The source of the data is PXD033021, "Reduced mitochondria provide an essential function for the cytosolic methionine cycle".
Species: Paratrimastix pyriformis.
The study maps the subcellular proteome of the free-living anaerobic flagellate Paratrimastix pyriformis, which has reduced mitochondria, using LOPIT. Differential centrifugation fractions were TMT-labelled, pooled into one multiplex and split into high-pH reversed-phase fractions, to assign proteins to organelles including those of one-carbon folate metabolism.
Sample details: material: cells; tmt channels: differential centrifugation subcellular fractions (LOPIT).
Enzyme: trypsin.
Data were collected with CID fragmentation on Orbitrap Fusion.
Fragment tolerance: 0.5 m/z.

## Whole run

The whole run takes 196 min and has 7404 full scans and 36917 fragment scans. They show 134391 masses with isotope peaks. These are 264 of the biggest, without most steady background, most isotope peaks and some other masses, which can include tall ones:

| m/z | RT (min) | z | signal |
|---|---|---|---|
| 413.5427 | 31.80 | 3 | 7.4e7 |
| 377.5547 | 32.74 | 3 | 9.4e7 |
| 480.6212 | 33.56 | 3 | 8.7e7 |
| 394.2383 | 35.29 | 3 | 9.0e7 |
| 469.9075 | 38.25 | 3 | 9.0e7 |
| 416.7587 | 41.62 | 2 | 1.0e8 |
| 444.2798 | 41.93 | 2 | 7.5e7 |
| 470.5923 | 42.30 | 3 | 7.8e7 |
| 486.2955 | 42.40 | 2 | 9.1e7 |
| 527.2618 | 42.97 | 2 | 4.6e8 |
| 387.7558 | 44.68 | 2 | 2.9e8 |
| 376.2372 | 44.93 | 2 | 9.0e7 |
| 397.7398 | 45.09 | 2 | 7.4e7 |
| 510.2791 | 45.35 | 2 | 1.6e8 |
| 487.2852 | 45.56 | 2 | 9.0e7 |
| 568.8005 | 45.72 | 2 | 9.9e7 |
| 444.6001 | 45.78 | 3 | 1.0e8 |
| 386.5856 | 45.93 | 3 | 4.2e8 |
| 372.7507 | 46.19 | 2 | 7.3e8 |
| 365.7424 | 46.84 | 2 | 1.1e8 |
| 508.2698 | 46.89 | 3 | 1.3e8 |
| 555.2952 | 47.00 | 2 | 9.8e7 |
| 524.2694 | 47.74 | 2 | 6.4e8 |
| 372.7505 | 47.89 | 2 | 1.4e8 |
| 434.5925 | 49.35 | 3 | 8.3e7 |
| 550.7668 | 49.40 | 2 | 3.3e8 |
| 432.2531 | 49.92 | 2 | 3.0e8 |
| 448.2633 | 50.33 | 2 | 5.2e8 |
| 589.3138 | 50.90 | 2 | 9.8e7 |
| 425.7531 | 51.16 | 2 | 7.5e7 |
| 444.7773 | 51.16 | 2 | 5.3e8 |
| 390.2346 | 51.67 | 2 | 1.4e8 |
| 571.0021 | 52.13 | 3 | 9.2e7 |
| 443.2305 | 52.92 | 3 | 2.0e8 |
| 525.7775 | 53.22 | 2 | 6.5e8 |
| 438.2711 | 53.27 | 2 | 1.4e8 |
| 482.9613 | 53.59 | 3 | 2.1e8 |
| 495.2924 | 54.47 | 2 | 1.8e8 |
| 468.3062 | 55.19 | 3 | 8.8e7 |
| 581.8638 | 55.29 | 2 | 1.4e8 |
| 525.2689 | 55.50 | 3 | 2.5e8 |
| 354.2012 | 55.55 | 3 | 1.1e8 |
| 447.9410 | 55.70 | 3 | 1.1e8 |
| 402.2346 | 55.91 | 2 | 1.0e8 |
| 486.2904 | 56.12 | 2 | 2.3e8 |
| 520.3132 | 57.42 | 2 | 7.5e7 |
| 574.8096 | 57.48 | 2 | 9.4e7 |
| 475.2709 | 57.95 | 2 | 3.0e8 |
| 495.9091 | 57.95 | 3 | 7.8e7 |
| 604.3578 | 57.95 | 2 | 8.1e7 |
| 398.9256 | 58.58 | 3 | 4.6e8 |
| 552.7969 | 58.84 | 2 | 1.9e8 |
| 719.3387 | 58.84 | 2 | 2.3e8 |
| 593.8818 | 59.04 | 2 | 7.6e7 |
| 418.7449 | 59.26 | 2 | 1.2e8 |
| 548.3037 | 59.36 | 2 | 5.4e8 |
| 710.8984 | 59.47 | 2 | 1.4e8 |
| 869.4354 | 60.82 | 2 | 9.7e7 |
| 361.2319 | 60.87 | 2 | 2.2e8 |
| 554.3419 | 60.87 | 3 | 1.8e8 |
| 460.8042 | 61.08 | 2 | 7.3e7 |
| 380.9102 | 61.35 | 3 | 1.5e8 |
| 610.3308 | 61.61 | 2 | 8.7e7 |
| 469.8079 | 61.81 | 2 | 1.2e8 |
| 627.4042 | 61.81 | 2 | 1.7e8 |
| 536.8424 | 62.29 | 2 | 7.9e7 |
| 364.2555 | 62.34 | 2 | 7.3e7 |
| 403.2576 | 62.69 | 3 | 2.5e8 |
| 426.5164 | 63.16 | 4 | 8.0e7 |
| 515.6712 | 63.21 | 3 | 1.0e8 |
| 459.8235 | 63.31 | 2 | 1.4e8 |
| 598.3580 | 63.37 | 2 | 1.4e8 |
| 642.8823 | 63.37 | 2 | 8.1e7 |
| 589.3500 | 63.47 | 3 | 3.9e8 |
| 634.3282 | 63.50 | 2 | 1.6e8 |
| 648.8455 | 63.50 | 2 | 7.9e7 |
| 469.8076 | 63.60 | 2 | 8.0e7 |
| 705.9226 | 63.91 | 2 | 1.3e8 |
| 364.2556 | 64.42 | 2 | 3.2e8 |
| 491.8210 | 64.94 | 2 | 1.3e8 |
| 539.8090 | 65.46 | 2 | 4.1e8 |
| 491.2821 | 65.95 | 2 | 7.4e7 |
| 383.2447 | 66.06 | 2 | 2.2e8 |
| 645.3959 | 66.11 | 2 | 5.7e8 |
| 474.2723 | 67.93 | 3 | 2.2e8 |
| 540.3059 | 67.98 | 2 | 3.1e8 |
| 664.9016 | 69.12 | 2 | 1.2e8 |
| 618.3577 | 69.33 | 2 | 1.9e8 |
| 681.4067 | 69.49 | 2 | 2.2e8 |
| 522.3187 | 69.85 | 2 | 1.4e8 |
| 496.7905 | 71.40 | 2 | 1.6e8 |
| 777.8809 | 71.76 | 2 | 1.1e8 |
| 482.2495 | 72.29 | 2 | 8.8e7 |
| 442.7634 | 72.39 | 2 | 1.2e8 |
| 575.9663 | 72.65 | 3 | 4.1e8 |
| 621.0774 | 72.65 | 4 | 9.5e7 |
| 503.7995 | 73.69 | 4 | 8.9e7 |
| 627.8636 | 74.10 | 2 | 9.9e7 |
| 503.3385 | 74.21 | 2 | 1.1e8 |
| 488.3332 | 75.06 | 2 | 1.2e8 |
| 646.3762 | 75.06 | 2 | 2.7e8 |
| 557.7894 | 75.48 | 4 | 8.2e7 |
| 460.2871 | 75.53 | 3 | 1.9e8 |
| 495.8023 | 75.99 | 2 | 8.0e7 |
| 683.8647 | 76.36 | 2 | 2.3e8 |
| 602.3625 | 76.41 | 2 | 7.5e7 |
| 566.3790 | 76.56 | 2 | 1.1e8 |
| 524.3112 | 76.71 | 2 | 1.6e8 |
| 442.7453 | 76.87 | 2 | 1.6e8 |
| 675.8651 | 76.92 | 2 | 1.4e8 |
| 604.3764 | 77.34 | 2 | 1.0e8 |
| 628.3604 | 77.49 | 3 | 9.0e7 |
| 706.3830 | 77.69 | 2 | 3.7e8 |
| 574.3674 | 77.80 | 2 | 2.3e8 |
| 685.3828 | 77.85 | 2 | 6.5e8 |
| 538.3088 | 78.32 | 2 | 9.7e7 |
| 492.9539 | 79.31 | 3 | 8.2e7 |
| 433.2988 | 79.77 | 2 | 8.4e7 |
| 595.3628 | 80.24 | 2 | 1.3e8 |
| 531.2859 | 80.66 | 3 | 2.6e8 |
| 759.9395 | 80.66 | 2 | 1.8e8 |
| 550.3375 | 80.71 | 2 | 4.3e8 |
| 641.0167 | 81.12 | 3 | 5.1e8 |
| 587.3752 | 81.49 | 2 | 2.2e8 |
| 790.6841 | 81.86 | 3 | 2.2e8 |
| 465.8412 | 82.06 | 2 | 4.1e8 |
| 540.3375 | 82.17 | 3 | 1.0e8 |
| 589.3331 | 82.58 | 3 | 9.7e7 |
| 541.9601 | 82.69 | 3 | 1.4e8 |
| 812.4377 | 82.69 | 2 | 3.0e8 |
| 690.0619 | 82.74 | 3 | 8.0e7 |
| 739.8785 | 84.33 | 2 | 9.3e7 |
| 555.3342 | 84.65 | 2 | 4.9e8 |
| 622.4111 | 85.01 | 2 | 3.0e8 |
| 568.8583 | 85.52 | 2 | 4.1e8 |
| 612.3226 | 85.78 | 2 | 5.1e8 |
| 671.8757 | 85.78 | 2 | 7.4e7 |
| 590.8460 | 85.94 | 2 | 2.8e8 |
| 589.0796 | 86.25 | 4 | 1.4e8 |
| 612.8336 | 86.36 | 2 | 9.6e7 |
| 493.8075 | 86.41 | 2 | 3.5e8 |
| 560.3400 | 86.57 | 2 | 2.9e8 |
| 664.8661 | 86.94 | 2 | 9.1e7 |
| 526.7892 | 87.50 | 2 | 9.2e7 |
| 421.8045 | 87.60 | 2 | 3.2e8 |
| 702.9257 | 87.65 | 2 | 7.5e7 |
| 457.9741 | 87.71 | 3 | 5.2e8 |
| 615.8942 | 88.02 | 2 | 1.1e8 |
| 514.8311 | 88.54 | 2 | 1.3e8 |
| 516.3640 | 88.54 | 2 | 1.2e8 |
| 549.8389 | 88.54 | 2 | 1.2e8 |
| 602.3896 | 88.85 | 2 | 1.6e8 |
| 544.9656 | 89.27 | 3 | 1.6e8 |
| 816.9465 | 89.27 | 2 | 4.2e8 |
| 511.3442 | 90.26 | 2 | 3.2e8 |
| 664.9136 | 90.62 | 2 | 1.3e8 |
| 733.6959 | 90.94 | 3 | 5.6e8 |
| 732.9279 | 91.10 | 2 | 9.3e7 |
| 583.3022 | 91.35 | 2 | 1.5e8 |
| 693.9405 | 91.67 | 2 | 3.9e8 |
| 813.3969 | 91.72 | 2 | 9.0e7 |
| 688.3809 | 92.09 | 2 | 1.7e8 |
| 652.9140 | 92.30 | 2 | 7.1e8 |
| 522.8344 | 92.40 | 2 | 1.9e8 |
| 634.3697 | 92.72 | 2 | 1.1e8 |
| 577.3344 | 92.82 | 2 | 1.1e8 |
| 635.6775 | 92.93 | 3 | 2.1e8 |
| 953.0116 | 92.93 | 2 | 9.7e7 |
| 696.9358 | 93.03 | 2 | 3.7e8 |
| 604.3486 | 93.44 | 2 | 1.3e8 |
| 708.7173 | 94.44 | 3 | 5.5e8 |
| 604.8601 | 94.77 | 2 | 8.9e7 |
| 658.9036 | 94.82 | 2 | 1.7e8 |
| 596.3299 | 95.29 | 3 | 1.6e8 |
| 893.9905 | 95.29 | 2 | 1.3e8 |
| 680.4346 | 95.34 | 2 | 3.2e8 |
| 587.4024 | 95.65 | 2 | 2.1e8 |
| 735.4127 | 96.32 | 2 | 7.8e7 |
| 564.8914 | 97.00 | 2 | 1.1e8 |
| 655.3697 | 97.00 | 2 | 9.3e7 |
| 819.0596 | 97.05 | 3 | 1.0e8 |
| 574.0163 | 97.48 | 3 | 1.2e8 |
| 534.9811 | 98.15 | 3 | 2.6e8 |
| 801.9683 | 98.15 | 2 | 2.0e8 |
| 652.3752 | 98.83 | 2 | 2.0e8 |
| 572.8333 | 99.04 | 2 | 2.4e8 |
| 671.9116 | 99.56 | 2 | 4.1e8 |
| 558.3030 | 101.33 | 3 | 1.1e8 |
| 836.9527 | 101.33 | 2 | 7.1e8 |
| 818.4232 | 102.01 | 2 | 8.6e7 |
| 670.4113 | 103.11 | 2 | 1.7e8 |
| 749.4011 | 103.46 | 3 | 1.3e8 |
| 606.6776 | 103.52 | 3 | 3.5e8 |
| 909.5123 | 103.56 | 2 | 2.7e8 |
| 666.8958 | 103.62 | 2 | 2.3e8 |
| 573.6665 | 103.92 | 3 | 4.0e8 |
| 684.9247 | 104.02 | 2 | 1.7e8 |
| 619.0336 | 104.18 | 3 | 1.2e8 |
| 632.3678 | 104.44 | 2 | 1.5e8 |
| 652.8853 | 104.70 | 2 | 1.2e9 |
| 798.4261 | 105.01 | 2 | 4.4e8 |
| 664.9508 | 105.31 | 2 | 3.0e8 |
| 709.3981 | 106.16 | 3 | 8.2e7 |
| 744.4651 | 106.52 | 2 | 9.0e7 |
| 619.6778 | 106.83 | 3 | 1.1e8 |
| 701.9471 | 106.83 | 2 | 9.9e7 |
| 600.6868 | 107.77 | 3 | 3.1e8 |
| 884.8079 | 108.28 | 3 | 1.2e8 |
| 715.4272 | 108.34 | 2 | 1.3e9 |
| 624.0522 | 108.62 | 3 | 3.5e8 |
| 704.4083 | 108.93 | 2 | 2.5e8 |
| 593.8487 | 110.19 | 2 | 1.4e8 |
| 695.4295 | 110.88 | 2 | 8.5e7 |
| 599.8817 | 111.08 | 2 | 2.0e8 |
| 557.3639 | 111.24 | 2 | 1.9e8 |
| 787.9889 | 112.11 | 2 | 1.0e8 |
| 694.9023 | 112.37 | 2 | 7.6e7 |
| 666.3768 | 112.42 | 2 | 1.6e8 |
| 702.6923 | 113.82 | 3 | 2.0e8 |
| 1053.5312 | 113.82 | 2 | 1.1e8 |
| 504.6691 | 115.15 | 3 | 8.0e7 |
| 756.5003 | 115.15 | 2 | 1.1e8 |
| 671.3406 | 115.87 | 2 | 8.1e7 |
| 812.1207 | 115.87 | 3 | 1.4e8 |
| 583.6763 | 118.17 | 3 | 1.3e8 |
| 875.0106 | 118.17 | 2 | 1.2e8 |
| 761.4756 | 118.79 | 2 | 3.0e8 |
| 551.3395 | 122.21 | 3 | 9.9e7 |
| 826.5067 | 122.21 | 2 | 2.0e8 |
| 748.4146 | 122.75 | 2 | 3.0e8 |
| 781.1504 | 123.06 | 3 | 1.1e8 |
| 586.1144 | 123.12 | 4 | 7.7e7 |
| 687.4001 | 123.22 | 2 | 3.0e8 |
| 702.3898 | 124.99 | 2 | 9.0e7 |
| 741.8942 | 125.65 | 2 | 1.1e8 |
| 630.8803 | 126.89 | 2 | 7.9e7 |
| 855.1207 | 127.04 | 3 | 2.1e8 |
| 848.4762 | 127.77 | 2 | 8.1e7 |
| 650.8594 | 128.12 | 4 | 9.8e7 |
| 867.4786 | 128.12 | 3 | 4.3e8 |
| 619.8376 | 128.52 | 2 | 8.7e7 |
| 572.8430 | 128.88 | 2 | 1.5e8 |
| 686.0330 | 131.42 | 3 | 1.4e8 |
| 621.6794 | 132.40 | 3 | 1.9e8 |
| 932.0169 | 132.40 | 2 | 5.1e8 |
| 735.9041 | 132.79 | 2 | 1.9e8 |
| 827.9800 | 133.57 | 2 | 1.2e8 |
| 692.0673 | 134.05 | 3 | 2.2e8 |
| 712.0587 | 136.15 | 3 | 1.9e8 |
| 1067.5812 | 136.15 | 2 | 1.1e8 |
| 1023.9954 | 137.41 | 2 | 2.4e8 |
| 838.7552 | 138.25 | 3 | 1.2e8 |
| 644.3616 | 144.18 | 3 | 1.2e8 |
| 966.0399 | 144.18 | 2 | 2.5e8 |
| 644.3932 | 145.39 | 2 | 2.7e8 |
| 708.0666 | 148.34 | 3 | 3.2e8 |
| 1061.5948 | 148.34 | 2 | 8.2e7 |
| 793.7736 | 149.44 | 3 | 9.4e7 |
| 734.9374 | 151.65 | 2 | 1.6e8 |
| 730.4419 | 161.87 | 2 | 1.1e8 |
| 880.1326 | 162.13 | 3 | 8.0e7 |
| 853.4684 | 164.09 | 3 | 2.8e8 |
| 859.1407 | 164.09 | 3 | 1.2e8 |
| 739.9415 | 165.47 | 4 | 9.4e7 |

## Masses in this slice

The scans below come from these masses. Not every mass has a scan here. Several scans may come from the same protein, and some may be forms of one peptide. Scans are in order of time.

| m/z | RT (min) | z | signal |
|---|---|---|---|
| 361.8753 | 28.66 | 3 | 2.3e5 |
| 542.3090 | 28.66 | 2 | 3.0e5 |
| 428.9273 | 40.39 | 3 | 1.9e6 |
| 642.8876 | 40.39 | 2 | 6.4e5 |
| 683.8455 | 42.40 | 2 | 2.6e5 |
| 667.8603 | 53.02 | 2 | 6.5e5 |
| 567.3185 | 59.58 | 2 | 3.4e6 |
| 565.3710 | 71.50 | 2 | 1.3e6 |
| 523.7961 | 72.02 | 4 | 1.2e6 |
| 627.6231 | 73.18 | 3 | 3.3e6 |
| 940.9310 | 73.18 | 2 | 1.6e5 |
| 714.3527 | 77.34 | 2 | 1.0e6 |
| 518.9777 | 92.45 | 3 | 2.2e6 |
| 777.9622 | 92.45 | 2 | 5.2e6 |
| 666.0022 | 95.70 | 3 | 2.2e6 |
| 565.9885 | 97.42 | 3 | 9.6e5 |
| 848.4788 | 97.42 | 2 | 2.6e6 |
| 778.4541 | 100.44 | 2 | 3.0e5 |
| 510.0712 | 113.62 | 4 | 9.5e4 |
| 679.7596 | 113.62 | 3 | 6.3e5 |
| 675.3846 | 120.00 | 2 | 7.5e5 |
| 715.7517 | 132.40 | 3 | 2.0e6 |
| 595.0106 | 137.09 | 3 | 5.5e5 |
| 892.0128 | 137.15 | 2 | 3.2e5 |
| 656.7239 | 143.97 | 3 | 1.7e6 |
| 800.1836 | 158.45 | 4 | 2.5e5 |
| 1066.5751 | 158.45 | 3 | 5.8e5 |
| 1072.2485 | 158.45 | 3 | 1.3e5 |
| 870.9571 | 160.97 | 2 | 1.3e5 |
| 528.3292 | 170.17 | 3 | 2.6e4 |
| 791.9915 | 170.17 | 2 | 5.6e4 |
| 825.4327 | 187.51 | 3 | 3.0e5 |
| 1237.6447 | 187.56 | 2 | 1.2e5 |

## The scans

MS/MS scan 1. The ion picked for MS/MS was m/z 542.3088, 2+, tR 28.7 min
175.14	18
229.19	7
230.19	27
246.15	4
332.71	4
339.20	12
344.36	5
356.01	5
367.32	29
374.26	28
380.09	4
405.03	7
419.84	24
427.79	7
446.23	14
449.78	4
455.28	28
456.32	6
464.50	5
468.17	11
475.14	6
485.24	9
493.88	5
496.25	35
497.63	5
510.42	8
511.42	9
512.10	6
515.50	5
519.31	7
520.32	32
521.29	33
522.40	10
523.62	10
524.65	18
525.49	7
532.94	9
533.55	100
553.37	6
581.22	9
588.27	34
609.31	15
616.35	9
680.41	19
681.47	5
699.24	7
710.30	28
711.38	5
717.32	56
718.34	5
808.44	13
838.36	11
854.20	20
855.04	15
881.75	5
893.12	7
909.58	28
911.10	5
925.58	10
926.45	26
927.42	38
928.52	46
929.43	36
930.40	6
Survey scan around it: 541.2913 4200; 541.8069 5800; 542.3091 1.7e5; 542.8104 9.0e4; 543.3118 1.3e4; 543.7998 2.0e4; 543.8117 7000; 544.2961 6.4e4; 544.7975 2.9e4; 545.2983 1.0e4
Potential peptides: {"(+229.16)-HELAQTR": "confident, 98%"}
Protein: a variant or close relative of TRAF-type domain-containing protein (PAPYR_12312, A0ABQ8U6N4)
Explained peaks: 533.55 = p-H2O 2+; 717.32 = y6; 496.25 = b2; 588.27 = y5; 367.32 = b1; 455.28 = b6 2+; 909.58 = b6; 680.41 = b4; 175.14 = y1; 609.31 = b3; 808.44 = b5; 339.20 = a1; 468.17 = a2; 581.22 = a3; 718.34 = y6 13C; 681.47 = b4 13C

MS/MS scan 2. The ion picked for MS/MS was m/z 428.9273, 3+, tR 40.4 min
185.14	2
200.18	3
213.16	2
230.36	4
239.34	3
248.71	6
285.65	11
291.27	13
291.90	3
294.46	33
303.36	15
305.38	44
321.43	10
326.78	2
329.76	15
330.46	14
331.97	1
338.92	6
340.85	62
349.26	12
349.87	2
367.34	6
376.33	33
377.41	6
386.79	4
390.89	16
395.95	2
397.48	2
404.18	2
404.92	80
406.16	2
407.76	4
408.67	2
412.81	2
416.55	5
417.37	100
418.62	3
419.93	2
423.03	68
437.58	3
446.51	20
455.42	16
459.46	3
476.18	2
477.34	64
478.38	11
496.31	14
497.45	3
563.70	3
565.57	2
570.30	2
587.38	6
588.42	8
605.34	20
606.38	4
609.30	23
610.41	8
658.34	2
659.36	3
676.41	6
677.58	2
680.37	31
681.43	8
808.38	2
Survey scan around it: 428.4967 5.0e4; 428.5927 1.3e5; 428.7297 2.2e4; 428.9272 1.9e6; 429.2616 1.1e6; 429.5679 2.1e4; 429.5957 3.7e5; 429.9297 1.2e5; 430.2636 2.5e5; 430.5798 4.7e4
Potential peptides: {"(+229.16)-HELAQTK(+229.16)": "confident, 99%"}
Protein: TRAF-type domain-containing protein (PAPYR_12312, A0ABQ8U6N4)
Explained peaks: 404.92 = b5 2+; 423.03 = p-H2O 3+; 477.34 = y2; 340.85 = b4 2+; 305.38 = b3 2+; 376.33 = y1; 680.37 = b4; 609.30 = b3; 605.34 = y3; 446.51 = b6-H2O 2+; 455.42 = b6 2+; 303.36 = y3 2+; 329.76 = y4-H2O 2+; 496.31 = b2; 478.38 = y2 13C; 610.41 = b3 13C; 588.42 = y3-NH3; 681.43 = b4 13C; 587.38 = y3-H2O; 377.41 = y1 13C; 338.92 = y4 2+; 676.41 = y4; 248.71 = b2 2+; 367.34 = b1; 606.38 = y3 13C; 659.36 = y4-NH3; 497.45 = b2 13C; 677.58 = y4 13C

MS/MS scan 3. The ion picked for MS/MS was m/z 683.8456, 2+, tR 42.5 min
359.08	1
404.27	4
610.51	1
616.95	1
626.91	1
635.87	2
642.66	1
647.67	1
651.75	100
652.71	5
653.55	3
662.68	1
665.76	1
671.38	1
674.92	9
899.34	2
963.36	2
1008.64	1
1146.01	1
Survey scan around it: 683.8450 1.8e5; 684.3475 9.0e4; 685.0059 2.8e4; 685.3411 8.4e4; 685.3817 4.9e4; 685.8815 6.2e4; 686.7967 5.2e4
Potential peptides: {"(+229.16)-ELM(+15.99)QSETGAR": "tentative, 60%"}
Protein: TRAF-type domain-containing protein (PAPYR_12312, A0ABQ8U6N4), if the peptide is right
Explained peaks: 674.92 = p-H2O 2+; 404.27 = y4

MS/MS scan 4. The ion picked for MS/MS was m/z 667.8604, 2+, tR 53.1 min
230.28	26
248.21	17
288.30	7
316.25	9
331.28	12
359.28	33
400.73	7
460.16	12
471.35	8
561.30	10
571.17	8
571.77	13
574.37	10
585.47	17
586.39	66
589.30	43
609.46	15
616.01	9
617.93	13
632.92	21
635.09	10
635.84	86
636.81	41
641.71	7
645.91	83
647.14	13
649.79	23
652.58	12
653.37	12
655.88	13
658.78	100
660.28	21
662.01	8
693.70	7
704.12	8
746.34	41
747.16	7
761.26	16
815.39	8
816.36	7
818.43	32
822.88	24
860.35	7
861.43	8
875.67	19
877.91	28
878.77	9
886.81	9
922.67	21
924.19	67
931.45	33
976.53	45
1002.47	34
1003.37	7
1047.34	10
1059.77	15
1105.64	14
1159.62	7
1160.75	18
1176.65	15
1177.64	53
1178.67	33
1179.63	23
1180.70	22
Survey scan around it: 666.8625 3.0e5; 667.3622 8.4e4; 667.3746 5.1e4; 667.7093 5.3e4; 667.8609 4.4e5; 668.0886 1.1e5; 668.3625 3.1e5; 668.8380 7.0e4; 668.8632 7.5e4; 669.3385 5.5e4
Potential peptides: {"(+229.16)-TEQTLEQTR": "leaning, 70%"}
Protein: a variant or close relative of TRAF-type domain-containing protein (PAPYR_12312, A0ABQ8U6N4), if the peptide is right
Explained peaks: 658.78 = p-H2O 2+; 931.45 = b6; 875.67 = y7; 1160.75 = b8; 460.16 = b2; 331.28 = b1; 571.17 = b3-NH3

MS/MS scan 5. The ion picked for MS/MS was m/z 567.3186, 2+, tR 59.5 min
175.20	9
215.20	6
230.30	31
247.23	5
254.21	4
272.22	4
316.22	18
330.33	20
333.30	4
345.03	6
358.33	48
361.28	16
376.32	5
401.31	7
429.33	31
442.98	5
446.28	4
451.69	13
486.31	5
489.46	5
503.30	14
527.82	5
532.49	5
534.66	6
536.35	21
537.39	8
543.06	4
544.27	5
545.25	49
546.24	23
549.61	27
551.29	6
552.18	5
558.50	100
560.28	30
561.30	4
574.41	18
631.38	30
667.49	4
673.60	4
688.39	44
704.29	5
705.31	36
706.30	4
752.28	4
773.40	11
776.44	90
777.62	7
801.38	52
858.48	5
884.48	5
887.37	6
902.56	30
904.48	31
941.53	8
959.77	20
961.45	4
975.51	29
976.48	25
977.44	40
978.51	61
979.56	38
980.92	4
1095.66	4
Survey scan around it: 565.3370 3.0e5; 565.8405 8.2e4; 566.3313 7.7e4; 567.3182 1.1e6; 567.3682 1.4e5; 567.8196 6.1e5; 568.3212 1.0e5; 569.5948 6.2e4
Potential peptides: {"(+229.16)-QAMAGLTGR": "confident, 99%"}
Protein: TRAF-type domain-containing protein (PAPYR_12312, A0ABQ8U6N4)
Explained peaks: 558.50 = p-H2O 2+; 776.44 = y8; 801.38 = b6; 358.33 = b1; 688.39 = b5; 705.31 = y7; 429.33 = b2; 560.28 = b3; 631.38 = b4; 902.56 = b7; 330.33 = a1; 316.22 = y3-NH3; 574.41 = y6; 503.30 = y5; 175.20 = y1; 941.53 = b8-H2O; 401.31 = a2; 777.62 = y8 13C; 532.49 = a3; 486.31 = y5-NH3; 884.48 = b7-H2O; 446.28 = y4; 333.30 = y3; 561.30 = b3 13C; 706.30 = y7 13C

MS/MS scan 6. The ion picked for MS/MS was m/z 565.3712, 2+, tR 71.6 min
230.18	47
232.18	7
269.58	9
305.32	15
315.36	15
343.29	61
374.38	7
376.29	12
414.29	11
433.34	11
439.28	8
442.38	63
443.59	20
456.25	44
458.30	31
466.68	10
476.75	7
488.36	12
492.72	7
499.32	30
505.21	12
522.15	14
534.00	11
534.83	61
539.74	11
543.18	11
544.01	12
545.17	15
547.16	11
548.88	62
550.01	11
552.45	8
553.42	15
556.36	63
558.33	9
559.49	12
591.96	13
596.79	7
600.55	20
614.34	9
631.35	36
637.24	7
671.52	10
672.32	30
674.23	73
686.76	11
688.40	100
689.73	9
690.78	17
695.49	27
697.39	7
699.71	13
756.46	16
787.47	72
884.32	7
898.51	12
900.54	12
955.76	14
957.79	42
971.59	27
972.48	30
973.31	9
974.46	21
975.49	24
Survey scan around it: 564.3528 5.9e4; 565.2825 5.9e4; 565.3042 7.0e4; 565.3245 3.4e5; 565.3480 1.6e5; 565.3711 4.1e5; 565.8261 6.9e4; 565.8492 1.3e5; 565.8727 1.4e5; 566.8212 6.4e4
Potential peptides: {"(+229.16)-LVGPTGK(+229.16)": "confident, 98%"}
Protein: Serine/threonine-protein kinase 4 (PAPYR_4409, A0ABQ8UKB5)
Explained peaks: 688.40 = y5; 787.47 = y6; 556.36 = p-H2O 2+; 442.38 = b2; 343.29 = b1; 631.35 = y4; 499.32 = b3; 376.29 = y1; 414.29 = a2; 433.34 = y2; 614.34 = y4-NH3; 697.39 = b5

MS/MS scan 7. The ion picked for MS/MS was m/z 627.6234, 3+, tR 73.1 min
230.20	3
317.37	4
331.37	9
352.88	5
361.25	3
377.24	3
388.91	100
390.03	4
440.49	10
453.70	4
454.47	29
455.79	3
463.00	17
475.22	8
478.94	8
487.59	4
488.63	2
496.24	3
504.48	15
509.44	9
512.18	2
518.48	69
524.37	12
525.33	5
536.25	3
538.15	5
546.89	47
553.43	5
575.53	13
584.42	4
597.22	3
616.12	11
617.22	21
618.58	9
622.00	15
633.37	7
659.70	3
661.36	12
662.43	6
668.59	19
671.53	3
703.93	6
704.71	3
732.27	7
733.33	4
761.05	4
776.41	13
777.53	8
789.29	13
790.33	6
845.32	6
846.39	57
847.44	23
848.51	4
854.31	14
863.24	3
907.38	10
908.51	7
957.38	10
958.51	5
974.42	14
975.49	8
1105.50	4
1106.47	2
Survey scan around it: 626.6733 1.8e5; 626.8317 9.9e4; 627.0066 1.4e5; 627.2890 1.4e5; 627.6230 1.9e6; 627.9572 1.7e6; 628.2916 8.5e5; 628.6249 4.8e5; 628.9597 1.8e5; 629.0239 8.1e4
Potential peptides: {"(+229.16)-FFHDMQGGDAANADR": "confident, 99%"}
Protein: signal-recognition-particle GTPase (PAPYR_2106, A0ABQ8UQT5)
Explained peaks: 388.91 = b4 2+; 518.48 = b6 2+; 846.39 = y9; 546.89 = b7 2+; 454.47 = b5 2+; 847.44 = y9 13C; 617.22 = y6; 668.59 = b10 2+; 622.00 = p-H2O 3+; 974.42 = y10; 854.31 = b14 2+; 789.29 = y8; 575.53 = b8 2+; 776.41 = b4; 661.36 = b3; 524.37 = b2; 907.38 = b5; 957.38 = y10-NH3; 331.37 = b3 2+; 475.22 = y4; 777.53 = b4 13C; 975.49 = y10 13C; 908.51 = b5 13C; 732.27 = y7; 633.37 = a3; 662.43 = b3 13C; 703.93 = b11 2+; 790.33 = y8 13C; 553.43 = y11 2+; 525.33 = b2 13C; 958.51 = y10-NH3 13C; 761.05 = b12 2+; 1105.50 = y11; 377.24 = b1; 361.25 = y3; 1106.47 = y11 13C

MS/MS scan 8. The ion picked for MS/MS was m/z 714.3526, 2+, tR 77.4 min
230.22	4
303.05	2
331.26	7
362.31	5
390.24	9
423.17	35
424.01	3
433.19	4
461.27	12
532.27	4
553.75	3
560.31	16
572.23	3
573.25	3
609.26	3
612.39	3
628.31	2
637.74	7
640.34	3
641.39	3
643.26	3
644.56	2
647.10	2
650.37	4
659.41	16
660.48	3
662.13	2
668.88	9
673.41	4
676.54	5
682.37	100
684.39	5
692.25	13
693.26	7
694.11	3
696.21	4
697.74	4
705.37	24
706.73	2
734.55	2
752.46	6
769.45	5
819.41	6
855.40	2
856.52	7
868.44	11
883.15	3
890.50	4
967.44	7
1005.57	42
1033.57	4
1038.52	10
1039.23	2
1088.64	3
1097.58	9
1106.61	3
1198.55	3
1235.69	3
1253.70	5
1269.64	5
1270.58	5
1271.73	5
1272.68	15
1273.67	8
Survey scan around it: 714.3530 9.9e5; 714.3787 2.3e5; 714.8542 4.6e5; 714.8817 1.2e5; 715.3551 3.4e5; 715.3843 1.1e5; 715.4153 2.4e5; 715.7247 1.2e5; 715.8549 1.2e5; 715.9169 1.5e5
Potential peptides: {"(+229.16)-C(+57.02)AVVC(+57.02)ADTFR": "confident, 99%"}
Protein: signal-recognition-particle GTPase (PAPYR_2106, A0ABQ8UQT5)
Explained peaks: 1005.57 = b7; 423.17 = y3; 705.37 = p-H2O 2+; 659.41 = b4; 560.31 = b3; 461.27 = b2; 868.44 = y7; 1038.52 = y9; 390.24 = b1; 967.44 = y8; 819.41 = b5; 362.31 = a1; 769.45 = y6; 1253.70 = b9; 890.50 = b6; 532.27 = a3; 433.19 = a2; 1106.61 = b8; 609.26 = y5; 641.39 = b4-H2O; 424.01 = y3 13C; 1235.69 = b9-H2O; 660.48 = b4 13C

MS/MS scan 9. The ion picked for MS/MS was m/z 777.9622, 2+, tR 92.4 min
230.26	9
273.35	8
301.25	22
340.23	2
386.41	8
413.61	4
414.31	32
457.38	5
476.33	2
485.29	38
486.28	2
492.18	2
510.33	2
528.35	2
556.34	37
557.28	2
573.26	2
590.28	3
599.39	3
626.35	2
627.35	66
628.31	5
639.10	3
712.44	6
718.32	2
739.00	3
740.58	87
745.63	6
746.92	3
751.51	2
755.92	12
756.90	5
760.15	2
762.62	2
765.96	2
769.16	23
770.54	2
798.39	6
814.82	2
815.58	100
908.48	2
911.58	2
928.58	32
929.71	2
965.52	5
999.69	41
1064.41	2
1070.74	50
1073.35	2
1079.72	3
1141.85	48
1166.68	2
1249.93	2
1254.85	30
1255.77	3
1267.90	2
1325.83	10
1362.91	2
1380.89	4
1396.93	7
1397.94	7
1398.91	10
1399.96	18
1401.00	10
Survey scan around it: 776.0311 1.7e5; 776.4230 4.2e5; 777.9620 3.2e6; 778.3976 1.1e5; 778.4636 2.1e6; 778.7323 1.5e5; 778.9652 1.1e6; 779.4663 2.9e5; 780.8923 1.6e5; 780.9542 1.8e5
Potential peptides: {"(+229.16)-ALAAALPQNSTLR": "confident, 99%"}
Protein: TRAF-type domain-containing protein (PAPYR_12312, A0ABQ8U6N4)
Explained peaks: 815.58 = y7; 740.58 = b6; 627.35 = b5; 1070.74 = y10; 1141.85 = y11; 999.69 = y9; 485.29 = b3; 556.34 = b4; 928.58 = y8; 414.31 = b2; 1254.85 = y12; 769.16 = p-H2O 2+; 301.25 = b1; 273.35 = a1; 386.41 = a2; 798.39 = y7-NH3; 628.31 = b5 13C; 965.52 = b8; 457.38 = a3; 1380.89 = b12; 590.28 = y5; 1079.72 = b9; 599.39 = a5; 1255.77 = y12 13C; 573.26 = y5-NH3; 1362.91 = b12-H2O; 528.35 = a4; 476.33 = y4; 718.32 = y6; 1166.68 = b10; 911.58 = y8-NH3; 929.71 = y8 13C; 557.28 = b4 13C; 486.28 = b3 13C

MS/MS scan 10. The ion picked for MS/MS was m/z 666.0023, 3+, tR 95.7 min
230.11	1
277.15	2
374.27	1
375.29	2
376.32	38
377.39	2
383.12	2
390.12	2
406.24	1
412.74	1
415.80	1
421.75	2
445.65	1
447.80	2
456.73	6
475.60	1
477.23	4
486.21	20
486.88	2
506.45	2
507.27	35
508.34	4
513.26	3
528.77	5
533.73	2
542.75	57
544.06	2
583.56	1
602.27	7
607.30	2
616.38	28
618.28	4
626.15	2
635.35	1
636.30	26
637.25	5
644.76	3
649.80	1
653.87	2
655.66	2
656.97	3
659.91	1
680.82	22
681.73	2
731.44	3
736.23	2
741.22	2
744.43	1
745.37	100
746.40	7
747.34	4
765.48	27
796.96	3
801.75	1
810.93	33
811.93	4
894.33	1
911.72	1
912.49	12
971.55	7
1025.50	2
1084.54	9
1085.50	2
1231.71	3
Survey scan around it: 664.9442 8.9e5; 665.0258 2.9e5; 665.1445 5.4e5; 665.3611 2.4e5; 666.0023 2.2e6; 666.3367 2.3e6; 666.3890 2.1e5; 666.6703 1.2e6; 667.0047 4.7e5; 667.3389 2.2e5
Potential peptides: {"(+229.16)-HMQDTELFEEMK(+229.16)": "confident, 99%"}
Protein: signal-recognition-particle GTPase (PAPYR_2106, A0ABQ8UQT5)
Explained peaks: 745.37 = b10 2+; 542.75 = b7 2+; 376.32 = y1; 507.27 = y2; 810.93 = b11 2+; 616.38 = b8 2+; 765.48 = y4; 636.30 = y3; 680.82 = b9 2+; 486.21 = b6 2+; 912.49 = y5; 1084.54 = b7; 971.55 = b6; 456.73 = y5 2+; 637.25 = y3 13C; 618.28 = y3-H2O; 508.34 = y2 13C; 477.23 = b6-H2O 2+; 1231.71 = b8; 513.26 = y6 2+; 533.73 = b7-H2O 2+; 377.39 = y1 13C; 421.75 = b5 2+; 1085.50 = b7 13C

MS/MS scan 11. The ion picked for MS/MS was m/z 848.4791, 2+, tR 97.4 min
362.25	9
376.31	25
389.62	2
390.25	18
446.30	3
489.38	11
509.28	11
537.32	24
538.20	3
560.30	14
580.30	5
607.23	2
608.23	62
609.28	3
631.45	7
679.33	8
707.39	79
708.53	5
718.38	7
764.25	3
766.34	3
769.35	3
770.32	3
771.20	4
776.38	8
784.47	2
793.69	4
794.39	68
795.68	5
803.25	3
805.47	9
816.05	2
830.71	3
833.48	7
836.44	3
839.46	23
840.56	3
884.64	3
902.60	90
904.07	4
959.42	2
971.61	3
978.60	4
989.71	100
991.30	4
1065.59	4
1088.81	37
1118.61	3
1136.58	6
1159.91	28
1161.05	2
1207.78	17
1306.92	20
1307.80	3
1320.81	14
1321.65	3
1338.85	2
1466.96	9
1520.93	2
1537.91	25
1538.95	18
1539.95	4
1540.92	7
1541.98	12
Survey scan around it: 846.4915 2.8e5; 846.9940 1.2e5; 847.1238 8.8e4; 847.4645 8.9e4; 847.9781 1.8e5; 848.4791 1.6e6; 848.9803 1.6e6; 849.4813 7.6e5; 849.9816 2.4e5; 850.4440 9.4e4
Potential peptides: {"(+229.16)-C(+57.02)FAVSPSSAALK(+229.16)": "confident, 99%"}
Protein: Serine/threonine-protein kinase 4 (PAPYR_4409, A0ABQ8UKB5)
Explained peaks: 989.71 = y8; 902.60 = y7; 707.39 = b4; 794.39 = b5; 608.23 = b3; 1088.81 = y9; 1159.91 = y10; 376.31 = y1; 537.32 = b2; 839.46 = p-H2O 2+; 1306.92 = y11; 390.25 = b1; 1207.78 = b10; 560.30 = y3; 1320.81 = b11; 509.28 = a2; 489.38 = y2; 805.47 = y6; 362.25 = a1; 679.33 = a4; 776.38 = b5-H2O; 718.38 = y5; 631.45 = y4; 1136.58 = b9; 708.53 = b4 13C; 978.60 = b7; 1065.59 = b8; 1307.80 = y11 13C; 609.28 = b3 13C; 971.61 = y8-H2O; 766.34 = a5; 884.64 = y7-H2O; 1118.61 = b9-H2O; 538.20 = b2 13C; 1321.65 = b11 13C; 1161.05 = y10 13C

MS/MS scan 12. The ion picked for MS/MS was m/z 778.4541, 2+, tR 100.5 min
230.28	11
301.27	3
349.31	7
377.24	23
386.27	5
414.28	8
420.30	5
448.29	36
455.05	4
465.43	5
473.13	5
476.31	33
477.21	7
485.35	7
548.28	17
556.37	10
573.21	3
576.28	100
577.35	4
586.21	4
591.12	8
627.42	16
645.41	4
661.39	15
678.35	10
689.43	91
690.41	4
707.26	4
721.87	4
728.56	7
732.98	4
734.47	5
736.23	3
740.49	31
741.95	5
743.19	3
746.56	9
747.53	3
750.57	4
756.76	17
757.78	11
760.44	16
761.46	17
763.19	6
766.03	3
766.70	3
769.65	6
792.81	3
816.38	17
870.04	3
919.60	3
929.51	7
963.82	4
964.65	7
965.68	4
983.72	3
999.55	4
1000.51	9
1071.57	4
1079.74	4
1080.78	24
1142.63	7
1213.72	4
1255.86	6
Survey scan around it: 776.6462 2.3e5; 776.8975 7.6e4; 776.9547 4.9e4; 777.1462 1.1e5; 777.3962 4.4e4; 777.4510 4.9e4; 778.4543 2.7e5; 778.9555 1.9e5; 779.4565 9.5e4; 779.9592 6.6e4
Compared with scan 9, this peptide measures about 0.98 Da heavier. Shared peaks include scan 9's b1, b2, b3, b4, b5, b6 and y4.
Potential peptides: {"(+229.16)-ALAAALPQN(+0.98)STLR": "fairly confident, 95%"}
Protein: TRAF-type domain-containing protein (PAPYR_12312, A0ABQ8U6N4)
Explained peaks: 476.31 = y4; 740.49 = b6; 1080.78 = b9; 816.38 = y7; 627.42 = b5; 556.37 = b4; 1000.51 = y9; 414.28 = b2; 591.12 = y5; 485.35 = b3; 477.21 = y4 13C; 929.51 = y8; 1142.63 = y11; 769.65 = p-H2O 2+; 386.27 = a2; 465.43 = y8 2+; 1071.57 = y10; 301.27 = b1; 573.21 = y5-H2O

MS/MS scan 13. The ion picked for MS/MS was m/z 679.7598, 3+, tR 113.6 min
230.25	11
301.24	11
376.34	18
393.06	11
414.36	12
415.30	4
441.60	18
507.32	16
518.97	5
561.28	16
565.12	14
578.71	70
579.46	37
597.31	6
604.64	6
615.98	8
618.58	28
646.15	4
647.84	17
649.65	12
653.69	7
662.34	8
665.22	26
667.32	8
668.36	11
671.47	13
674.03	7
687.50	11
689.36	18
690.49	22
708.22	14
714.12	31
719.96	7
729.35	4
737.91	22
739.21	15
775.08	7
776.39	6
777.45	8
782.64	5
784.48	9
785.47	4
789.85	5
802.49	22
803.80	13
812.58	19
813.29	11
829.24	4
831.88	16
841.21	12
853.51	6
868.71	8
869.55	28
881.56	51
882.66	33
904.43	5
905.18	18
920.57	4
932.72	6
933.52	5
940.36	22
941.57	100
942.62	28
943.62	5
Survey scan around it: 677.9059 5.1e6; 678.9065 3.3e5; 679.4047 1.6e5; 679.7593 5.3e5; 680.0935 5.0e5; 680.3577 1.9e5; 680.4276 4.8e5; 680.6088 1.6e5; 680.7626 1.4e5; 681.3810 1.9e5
Potential peptides: {"(+229.16)-ALFQIPTRPPPTLK(+229.16)": "confident, 99%"}
Protein: Serine/threonine-protein kinase 4 (PAPYR_4409, A0ABQ8UKB5)
Explained peaks: 578.71 = b8 2+; 881.56 = y6; 882.66 = y6 13C; 618.58 = y9 2+ or b9-H2O 2+; 802.49 = b5; 812.58 = y12 2+; 376.34 = y1; 689.36 = b4; 561.28 = b3; 739.21 = y11 2+; 671.47 = b4-H2O; 414.36 = b2; 687.50 = y4; 301.24 = b1; 784.48 = y5; 775.08 = b12 2+; 415.30 = b2 13C

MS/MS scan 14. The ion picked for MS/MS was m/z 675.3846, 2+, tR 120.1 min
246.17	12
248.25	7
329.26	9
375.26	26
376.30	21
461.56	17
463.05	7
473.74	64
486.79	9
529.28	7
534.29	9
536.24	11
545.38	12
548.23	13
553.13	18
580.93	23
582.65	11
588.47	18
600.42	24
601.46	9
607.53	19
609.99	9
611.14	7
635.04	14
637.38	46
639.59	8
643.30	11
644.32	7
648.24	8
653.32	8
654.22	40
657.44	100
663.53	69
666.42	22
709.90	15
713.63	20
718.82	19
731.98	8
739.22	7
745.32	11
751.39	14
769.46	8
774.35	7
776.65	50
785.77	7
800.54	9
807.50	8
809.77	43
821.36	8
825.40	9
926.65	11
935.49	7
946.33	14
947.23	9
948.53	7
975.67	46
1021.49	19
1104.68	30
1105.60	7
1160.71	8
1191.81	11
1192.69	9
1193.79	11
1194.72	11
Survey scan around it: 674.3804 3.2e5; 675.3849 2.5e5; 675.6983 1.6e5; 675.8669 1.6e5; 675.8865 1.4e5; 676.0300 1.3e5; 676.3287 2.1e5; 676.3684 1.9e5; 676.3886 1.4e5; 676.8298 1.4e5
Potential peptides: {"(+229.16)-VSLALFDEAR": "confident, 99%"}
Protein: TBC1 domain family member 24 (PAPYR_4055, A0ABQ8UQJ2)
Explained peaks: 637.38 = y5; 975.67 = b7; 1104.68 = b8; 375.26 = y3; 600.42 = b4; 666.42 = p-H2O 2+; 713.63 = b5; 1021.49 = y9; 246.17 = y2; 329.26 = b1; 601.46 = b4 13C; 821.36 = y7; 529.28 = b3; 1105.60 = b8 13C

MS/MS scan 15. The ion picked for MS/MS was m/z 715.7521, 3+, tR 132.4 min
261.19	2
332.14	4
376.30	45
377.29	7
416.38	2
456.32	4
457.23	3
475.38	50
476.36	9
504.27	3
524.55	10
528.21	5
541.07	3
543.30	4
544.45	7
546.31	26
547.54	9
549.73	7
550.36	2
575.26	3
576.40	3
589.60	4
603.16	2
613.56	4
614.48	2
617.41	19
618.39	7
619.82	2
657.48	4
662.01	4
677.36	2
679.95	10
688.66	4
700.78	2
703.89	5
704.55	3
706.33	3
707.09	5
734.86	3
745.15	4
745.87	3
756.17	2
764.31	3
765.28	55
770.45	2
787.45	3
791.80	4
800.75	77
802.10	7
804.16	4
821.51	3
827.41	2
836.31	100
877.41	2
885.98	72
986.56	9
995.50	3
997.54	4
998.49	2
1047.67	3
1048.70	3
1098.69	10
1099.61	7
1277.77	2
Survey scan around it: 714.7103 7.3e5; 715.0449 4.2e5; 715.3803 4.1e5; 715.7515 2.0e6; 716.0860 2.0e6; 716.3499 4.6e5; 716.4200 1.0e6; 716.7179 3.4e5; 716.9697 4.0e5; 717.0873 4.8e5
Potential peptides: {"(+229.16)-LISPPMETPYAVAAVK(+229.16)": "confident, 99%"}
Protein: Translation initiation factor eIF2B subunit alpha (PAPYR_1308, A0ABQ8USM2)
Explained peaks: 836.31 = b14 2+; 800.75 = b13 2+; 885.98 = b15 2+; 765.28 = b12 2+; 475.38 = y2; 376.30 = y1; 546.31 = y3; 617.41 = y4; 1098.69 = b8; 679.95 = b10 2+; 524.55 = y8 2+; 476.36 = y2 13C; 377.29 = y1 13C; 802.10 = y13 2+; 618.39 = y4 13C; 1099.61 = b8 13C; 997.54 = b7; 456.32 = b2; 543.30 = b3; 787.45 = y6; 1047.67 = y8; 998.49 = b7 13C; 1277.77 = y10

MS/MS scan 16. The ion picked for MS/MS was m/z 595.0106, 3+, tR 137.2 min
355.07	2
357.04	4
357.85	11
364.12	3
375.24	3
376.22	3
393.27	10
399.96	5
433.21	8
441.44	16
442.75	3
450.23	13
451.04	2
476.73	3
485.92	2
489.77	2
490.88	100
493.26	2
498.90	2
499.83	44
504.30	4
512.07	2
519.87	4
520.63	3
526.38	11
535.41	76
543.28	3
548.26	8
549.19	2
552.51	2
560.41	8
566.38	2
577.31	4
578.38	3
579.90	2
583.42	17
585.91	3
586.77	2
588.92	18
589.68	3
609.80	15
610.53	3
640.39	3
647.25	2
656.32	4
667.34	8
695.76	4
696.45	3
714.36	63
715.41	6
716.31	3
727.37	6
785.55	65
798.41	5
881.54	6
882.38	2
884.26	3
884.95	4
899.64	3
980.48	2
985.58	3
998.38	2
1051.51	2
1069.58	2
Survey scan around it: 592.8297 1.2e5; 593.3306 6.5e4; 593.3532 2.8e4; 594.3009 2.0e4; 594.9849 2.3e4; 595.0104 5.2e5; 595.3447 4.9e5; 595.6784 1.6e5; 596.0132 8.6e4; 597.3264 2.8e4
Potential peptides: {"(+229.16)-LEALAATVAPLEEAR": "confident, 99%"}
Protein: TRAF-type domain-containing protein (PAPYR_12312, A0ABQ8U6N4)
Explained peaks: 490.88 = b8-H2O 2+; 535.41 = b9 2+; 785.55 = y7; 714.36 = y6; 499.83 = b8 2+; 588.92 = p-H2O 3+; 441.44 = b7-H2O 2+; 450.23 = b7 2+; 357.85 = y6 2+; 526.38 = b9-H2O 2+ or b3-NH3; 393.27 = y7 2+; 715.41 = y6 13C; 727.37 = b5; 798.41 = b6; 504.30 = y4; 442.75 = y8 2+; 375.24 = y3; 543.28 = b3; 899.64 = b7; 985.58 = y9; 1069.58 = b9; 493.26 = y9 2+

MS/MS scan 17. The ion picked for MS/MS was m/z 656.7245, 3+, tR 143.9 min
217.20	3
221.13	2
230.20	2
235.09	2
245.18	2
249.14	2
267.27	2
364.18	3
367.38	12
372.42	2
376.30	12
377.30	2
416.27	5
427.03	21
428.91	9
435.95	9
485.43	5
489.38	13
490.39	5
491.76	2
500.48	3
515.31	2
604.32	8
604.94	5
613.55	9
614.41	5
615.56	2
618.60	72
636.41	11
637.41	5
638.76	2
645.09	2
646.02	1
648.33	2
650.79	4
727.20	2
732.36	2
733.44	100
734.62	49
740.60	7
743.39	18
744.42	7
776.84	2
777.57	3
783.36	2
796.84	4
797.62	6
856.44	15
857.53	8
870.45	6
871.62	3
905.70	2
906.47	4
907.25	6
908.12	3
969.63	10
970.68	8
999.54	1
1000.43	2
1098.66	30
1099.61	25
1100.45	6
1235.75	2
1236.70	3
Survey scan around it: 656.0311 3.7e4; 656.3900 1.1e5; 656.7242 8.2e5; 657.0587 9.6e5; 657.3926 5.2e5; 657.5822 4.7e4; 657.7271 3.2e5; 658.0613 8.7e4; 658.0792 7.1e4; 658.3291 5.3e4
Potential peptides: {"(+229.16)-ADVVELLEHPFIK(+229.16)": "confident, 99%"}
Protein: Serine/threonine-protein kinase 4 (PAPYR_4409, A0ABQ8UKB5)
Explained peaks: 733.44 = y4; 618.60 = b9 2+; 734.62 = y4 13C; 1098.66 = b8; 1099.61 = b8 13C; 743.39 = b5; 856.44 = b6; 489.38 = y2; 376.30 = y1; 367.38 = y4 2+; 636.41 = y3; 969.63 = b7; 428.91 = b6 2+; 613.55 = y8 2+; 435.95 = y5 2+; 604.32 = y8-H2O 2+; 970.68 = b7 13C; 857.53 = b6 13C; 744.42 = b5 13C; 740.60 = b11 2+; 870.45 = y5; 416.27 = b2; 637.41 = y3 13C; 490.39 = y2 13C; 796.84 = b12 2+; 650.79 = p-H2O 3+; 500.48 = y6 2+; 871.62 = y5 13C; 515.31 = b3; 1235.75 = b9; 377.30 = y1 13C; 776.84 = y11 2+; 999.54 = y6

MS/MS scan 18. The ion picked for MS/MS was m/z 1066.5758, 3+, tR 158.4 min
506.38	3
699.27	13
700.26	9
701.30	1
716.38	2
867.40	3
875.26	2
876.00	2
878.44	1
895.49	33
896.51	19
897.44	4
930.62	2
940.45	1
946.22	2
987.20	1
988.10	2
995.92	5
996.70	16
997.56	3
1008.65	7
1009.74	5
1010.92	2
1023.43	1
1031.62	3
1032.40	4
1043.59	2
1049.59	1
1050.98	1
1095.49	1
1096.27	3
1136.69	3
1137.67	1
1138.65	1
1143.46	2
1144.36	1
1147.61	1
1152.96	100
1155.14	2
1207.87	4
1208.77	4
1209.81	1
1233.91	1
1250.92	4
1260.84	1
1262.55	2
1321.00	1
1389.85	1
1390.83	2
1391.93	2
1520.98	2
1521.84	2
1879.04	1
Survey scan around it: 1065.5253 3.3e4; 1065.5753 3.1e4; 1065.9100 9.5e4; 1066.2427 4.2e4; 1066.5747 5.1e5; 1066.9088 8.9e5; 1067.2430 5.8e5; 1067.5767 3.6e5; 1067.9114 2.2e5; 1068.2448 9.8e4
Potential peptides: {"(+229.16)-LYPLTQSDLEMQTQIAQLPVPNELAR": "confident, 99%"}
Protein: Translation initiation factor eIF2B subunit alpha (PAPYR_1308, A0ABQ8USM2)
Explained peaks: 895.49 = y8; 896.51 = y8 13C; 699.27 = y6; 1008.65 = y9; 995.92 = b15 2+; 1009.74 = y9 13C; 1032.40 = b7; 1207.87 = y11; 1136.69 = y10; 506.38 = b2; 1031.62 = b16 2+; 1137.67 = y10 13C

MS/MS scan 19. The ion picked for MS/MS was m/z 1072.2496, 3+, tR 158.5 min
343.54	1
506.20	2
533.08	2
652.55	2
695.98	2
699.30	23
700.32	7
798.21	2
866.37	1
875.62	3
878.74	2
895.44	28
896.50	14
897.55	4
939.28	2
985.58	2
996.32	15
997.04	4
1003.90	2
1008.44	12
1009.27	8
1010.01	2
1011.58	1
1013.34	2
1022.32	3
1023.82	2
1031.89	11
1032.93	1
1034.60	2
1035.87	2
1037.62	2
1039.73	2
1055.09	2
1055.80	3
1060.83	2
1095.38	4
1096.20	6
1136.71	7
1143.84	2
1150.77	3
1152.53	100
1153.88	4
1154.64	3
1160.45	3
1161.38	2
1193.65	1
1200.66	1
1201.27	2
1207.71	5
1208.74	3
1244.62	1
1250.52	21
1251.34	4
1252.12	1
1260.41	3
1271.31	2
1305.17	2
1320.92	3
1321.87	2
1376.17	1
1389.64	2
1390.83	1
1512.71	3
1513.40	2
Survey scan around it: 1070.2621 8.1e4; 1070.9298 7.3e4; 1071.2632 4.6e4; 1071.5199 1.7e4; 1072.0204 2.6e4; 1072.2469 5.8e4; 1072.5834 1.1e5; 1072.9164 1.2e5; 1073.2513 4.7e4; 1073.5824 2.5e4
Potential peptides: {"(+229.16)-LYPLTQSDLEM(+15.99)QTQIAQLPVPNELAR at M+1": "fairly confident, 90%"}
Protein: Translation initiation factor eIF2B subunit alpha (PAPYR_1308, A0ABQ8USM2)
Explained peaks: 895.44 = y8; 699.30 = y6; 896.50 = y8 13C; 1008.44 = y9; 1009.27 = y9 13C; 700.32 = y6 13C; 1136.71 = y10; 1207.71 = y11; 1320.92 = y12; 1321.87 = y12 13C; 506.20 = b2

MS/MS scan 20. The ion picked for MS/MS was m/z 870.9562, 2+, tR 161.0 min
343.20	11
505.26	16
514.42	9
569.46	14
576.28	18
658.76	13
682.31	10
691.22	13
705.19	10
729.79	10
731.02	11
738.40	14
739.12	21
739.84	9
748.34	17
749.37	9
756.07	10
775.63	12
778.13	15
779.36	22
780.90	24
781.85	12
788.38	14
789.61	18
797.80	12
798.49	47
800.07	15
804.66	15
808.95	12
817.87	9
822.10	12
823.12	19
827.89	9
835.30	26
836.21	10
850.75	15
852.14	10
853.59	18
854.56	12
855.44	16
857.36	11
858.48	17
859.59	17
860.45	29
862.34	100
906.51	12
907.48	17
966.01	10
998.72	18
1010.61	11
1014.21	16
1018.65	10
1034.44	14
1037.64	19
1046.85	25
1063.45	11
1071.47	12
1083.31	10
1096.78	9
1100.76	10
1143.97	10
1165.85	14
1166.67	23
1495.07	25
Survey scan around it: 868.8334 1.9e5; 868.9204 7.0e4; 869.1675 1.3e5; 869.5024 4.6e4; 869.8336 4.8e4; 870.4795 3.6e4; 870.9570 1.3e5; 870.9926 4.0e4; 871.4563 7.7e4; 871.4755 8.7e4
Potential peptides: {"(+229.16)-SVLETFMQAGSLTQ": "tentative, 60%"}
Protein: signal-recognition-particle GTPase (PAPYR_2106, A0ABQ8UQT5), if the peptide is right
Explained peaks: 862.34 = p-H2O 2+; 835.30 = y8; 1037.64 = b7; 576.28 = y6; 505.26 = y5; 906.51 = b6; 343.20 = y3-H2O; 1083.31 = y10; 836.21 = y8 13C

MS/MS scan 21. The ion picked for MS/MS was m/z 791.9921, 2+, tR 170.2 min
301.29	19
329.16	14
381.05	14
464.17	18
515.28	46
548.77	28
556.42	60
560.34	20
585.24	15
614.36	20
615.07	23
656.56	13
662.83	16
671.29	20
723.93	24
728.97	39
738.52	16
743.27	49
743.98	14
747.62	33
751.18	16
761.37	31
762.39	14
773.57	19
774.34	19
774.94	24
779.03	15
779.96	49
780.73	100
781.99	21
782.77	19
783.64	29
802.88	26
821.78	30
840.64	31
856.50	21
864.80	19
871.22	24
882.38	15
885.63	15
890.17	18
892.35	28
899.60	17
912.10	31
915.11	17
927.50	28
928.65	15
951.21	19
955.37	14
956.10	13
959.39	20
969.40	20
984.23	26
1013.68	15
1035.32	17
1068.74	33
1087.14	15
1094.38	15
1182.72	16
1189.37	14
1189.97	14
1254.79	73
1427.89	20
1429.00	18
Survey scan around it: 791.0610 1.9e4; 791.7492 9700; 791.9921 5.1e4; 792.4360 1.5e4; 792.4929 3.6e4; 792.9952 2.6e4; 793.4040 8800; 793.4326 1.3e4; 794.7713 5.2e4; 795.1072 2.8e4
Potential peptides: {"(+229.16)-VGEVEIALAALLR": "fairly confident, 85%"}
Protein: Serine/threonine-protein kinase 4 (PAPYR_4409, A0ABQ8UKB5)
Explained peaks: 1254.79 = y12; 743.27 = b5; 515.28 = b3; 1068.74 = y10; 840.64 = y8; 927.50 = b7; 856.50 = b6; 614.36 = b4; 301.29 = a1; 1182.72 = b10; 928.65 = b7 13C; 329.16 = b1; 656.56 = y6

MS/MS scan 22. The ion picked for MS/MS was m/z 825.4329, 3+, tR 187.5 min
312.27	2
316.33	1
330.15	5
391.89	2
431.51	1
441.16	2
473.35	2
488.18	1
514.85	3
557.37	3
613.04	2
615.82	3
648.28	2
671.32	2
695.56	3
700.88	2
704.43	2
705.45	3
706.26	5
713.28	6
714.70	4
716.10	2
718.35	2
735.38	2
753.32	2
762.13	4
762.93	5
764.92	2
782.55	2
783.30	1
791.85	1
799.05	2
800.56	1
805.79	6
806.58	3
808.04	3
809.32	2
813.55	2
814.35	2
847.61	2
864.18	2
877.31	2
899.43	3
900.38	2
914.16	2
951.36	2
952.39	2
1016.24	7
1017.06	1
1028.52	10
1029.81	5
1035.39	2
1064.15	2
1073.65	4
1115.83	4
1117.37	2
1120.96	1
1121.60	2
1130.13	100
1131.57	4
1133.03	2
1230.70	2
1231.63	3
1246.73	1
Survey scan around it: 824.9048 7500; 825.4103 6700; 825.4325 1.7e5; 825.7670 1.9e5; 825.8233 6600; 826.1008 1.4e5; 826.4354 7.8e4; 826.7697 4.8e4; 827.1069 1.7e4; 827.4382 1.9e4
Potential peptides: {"(+229.16)-AQGAGVSVEPVDALSC(+57.02)FLNLPT": "fairly confident, 90%"}
Protein: Serine/threonine-protein kinase 4 (PAPYR_4409, A0ABQ8UKB5)
Explained peaks: 1028.52 = b9; 713.28 = b6; 330.15 = y3; 899.43 = b8; 704.43 = y6; 900.38 = b8 13C

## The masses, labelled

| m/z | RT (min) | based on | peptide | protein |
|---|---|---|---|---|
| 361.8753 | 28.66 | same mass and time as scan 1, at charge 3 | (+229.16)-HELAQTR | a variant or close relative of TRAF-type domain-containing protein (A0ABQ8U6N4) |
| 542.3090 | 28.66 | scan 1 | (+229.16)-HELAQTR | a variant or close relative of TRAF-type domain-containing protein (A0ABQ8U6N4) |
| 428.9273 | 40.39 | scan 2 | (+229.16)-HELAQTK(+229.16) | TRAF-type domain-containing protein (A0ABQ8U6N4) |
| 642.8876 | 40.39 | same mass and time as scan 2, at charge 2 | (+229.16)-HELAQTK(+229.16) | TRAF-type domain-containing protein (A0ABQ8U6N4) |
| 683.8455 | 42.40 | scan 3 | (+229.16)-ELM(+15.99)QSETGAR (uncertain) | TRAF-type domain-containing protein (A0ABQ8U6N4), if the peptide is right |
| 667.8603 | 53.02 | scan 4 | (+229.16)-TEQTLEQTR (uncertain) | a variant or close relative of TRAF-type domain-containing protein (A0ABQ8U6N4), if the peptide is right |
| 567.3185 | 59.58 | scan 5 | (+229.16)-QAMAGLTGR | TRAF-type domain-containing protein (A0ABQ8U6N4) |
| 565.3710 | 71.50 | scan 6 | (+229.16)-LVGPTGK(+229.16) | Serine/threonine-protein kinase 4 (A0ABQ8UKB5) |
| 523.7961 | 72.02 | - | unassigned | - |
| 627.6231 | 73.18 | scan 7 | (+229.16)-FFHDMQGGDAANADR | signal-recognition-particle GTPase (A0ABQ8UQT5) |
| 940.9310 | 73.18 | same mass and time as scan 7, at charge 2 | (+229.16)-FFHDMQGGDAANADR | signal-recognition-particle GTPase (A0ABQ8UQT5) |
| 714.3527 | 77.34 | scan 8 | (+229.16)-C(+57.02)AVVC(+57.02)ADTFR | signal-recognition-particle GTPase (A0ABQ8UQT5) |
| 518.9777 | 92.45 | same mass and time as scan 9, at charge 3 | (+229.16)-ALAAALPQNSTLR | TRAF-type domain-containing protein (A0ABQ8U6N4) |
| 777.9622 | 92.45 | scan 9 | (+229.16)-ALAAALPQNSTLR | TRAF-type domain-containing protein (A0ABQ8U6N4) |
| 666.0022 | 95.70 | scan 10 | (+229.16)-HMQDTELFEEMK(+229.16) | signal-recognition-particle GTPase (A0ABQ8UQT5) |
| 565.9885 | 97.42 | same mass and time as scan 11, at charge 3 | (+229.16)-C(+57.02)FAVSPSSAALK(+229.16) | Serine/threonine-protein kinase 4 (A0ABQ8UKB5) |
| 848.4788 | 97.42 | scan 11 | (+229.16)-C(+57.02)FAVSPSSAALK(+229.16) | Serine/threonine-protein kinase 4 (A0ABQ8UKB5) |
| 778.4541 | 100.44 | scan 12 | (+229.16)-ALAAALPQN(+0.98)STLR | TRAF-type domain-containing protein (A0ABQ8U6N4) |
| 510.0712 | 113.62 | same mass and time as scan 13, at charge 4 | (+229.16)-ALFQIPTRPPPTLK(+229.16) | Serine/threonine-protein kinase 4 (A0ABQ8UKB5) |
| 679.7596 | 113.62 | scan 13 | (+229.16)-ALFQIPTRPPPTLK(+229.16) | Serine/threonine-protein kinase 4 (A0ABQ8UKB5) |
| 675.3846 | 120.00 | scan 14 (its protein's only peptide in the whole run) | (+229.16)-VSLALFDEAR | TBC1 domain family member 24 (A0ABQ8UQJ2) (rests on one peptide) |
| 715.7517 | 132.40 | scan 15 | (+229.16)-LISPPMETPYAVAAVK(+229.16) | Translation initiation factor eIF2B subunit alpha (A0ABQ8USM2) |
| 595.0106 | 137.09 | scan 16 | (+229.16)-LEALAATVAPLEEAR | TRAF-type domain-containing protein (A0ABQ8U6N4) |
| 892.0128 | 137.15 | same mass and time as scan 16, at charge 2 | (+229.16)-LEALAATVAPLEEAR | TRAF-type domain-containing protein (A0ABQ8U6N4) |
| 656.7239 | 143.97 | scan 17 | (+229.16)-ADVVELLEHPFIK(+229.16) | Serine/threonine-protein kinase 4 (A0ABQ8UKB5) |
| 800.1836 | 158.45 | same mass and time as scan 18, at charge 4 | (+229.16)-LYPLTQSDLEMQTQIAQLPVPNELAR | Translation initiation factor eIF2B subunit alpha (A0ABQ8USM2) |
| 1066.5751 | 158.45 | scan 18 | (+229.16)-LYPLTQSDLEMQTQIAQLPVPNELAR | Translation initiation factor eIF2B subunit alpha (A0ABQ8USM2) |
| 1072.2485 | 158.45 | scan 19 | (+229.16)-LYPLTQSDLEM(+15.99)QTQIAQLPVPNELAR at M+1 | Translation initiation factor eIF2B subunit alpha (A0ABQ8USM2) |
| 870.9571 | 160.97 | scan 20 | (+229.16)-SVLETFMQAGSLTQ (uncertain) | signal-recognition-particle GTPase (A0ABQ8UQT5), if the peptide is right |
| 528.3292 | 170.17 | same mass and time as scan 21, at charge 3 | (+229.16)-VGEVEIALAALLR | Serine/threonine-protein kinase 4 (A0ABQ8UKB5) |
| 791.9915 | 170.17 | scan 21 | (+229.16)-VGEVEIALAALLR | Serine/threonine-protein kinase 4 (A0ABQ8UKB5) |
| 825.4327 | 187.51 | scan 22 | (+229.16)-AQGAGVSVEPVDALSC(+57.02)FLNLPT | Serine/threonine-protein kinase 4 (A0ABQ8UKB5) |
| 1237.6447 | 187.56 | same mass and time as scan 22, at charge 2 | (+229.16)-AQGAGVSVEPVDALSC(+57.02)FLNLPT | Serine/threonine-protein kinase 4 (A0ABQ8UKB5) |

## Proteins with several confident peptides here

- Scans 1, 2, 5, 9, 12 and 16: 5 peptides of TRAF-type domain-containing protein (PAPYR_12312, A0ABQ8U6N4) or of its close relatives. Scans 3 and 4 may belong here too.
- Scans 6, 11, 13, 17, 21 and 22: 6 peptides of Serine/threonine-protein kinase 4 (PAPYR_4409, A0ABQ8UKB5). These scans cover residues 222-235, 260-272, 666-678, 2422-2440 and 2446-2467 of its 2547 residues.
- Scans 7, 8 and 10: 3 peptides of signal-recognition-particle GTPase (PAPYR_2106, A0ABQ8UQT5). These scans cover residues 132-141, 195-206 and 358-372 of its 511 residues. Scan 20 may belong here too.
- Scans 15, 18 and 19: 2 peptides of Translation initiation factor eIF2B subunit alpha (PAPYR_1308, A0ABQ8USM2). These scans cover residues 17-32 and 246-271 of its 316 residues.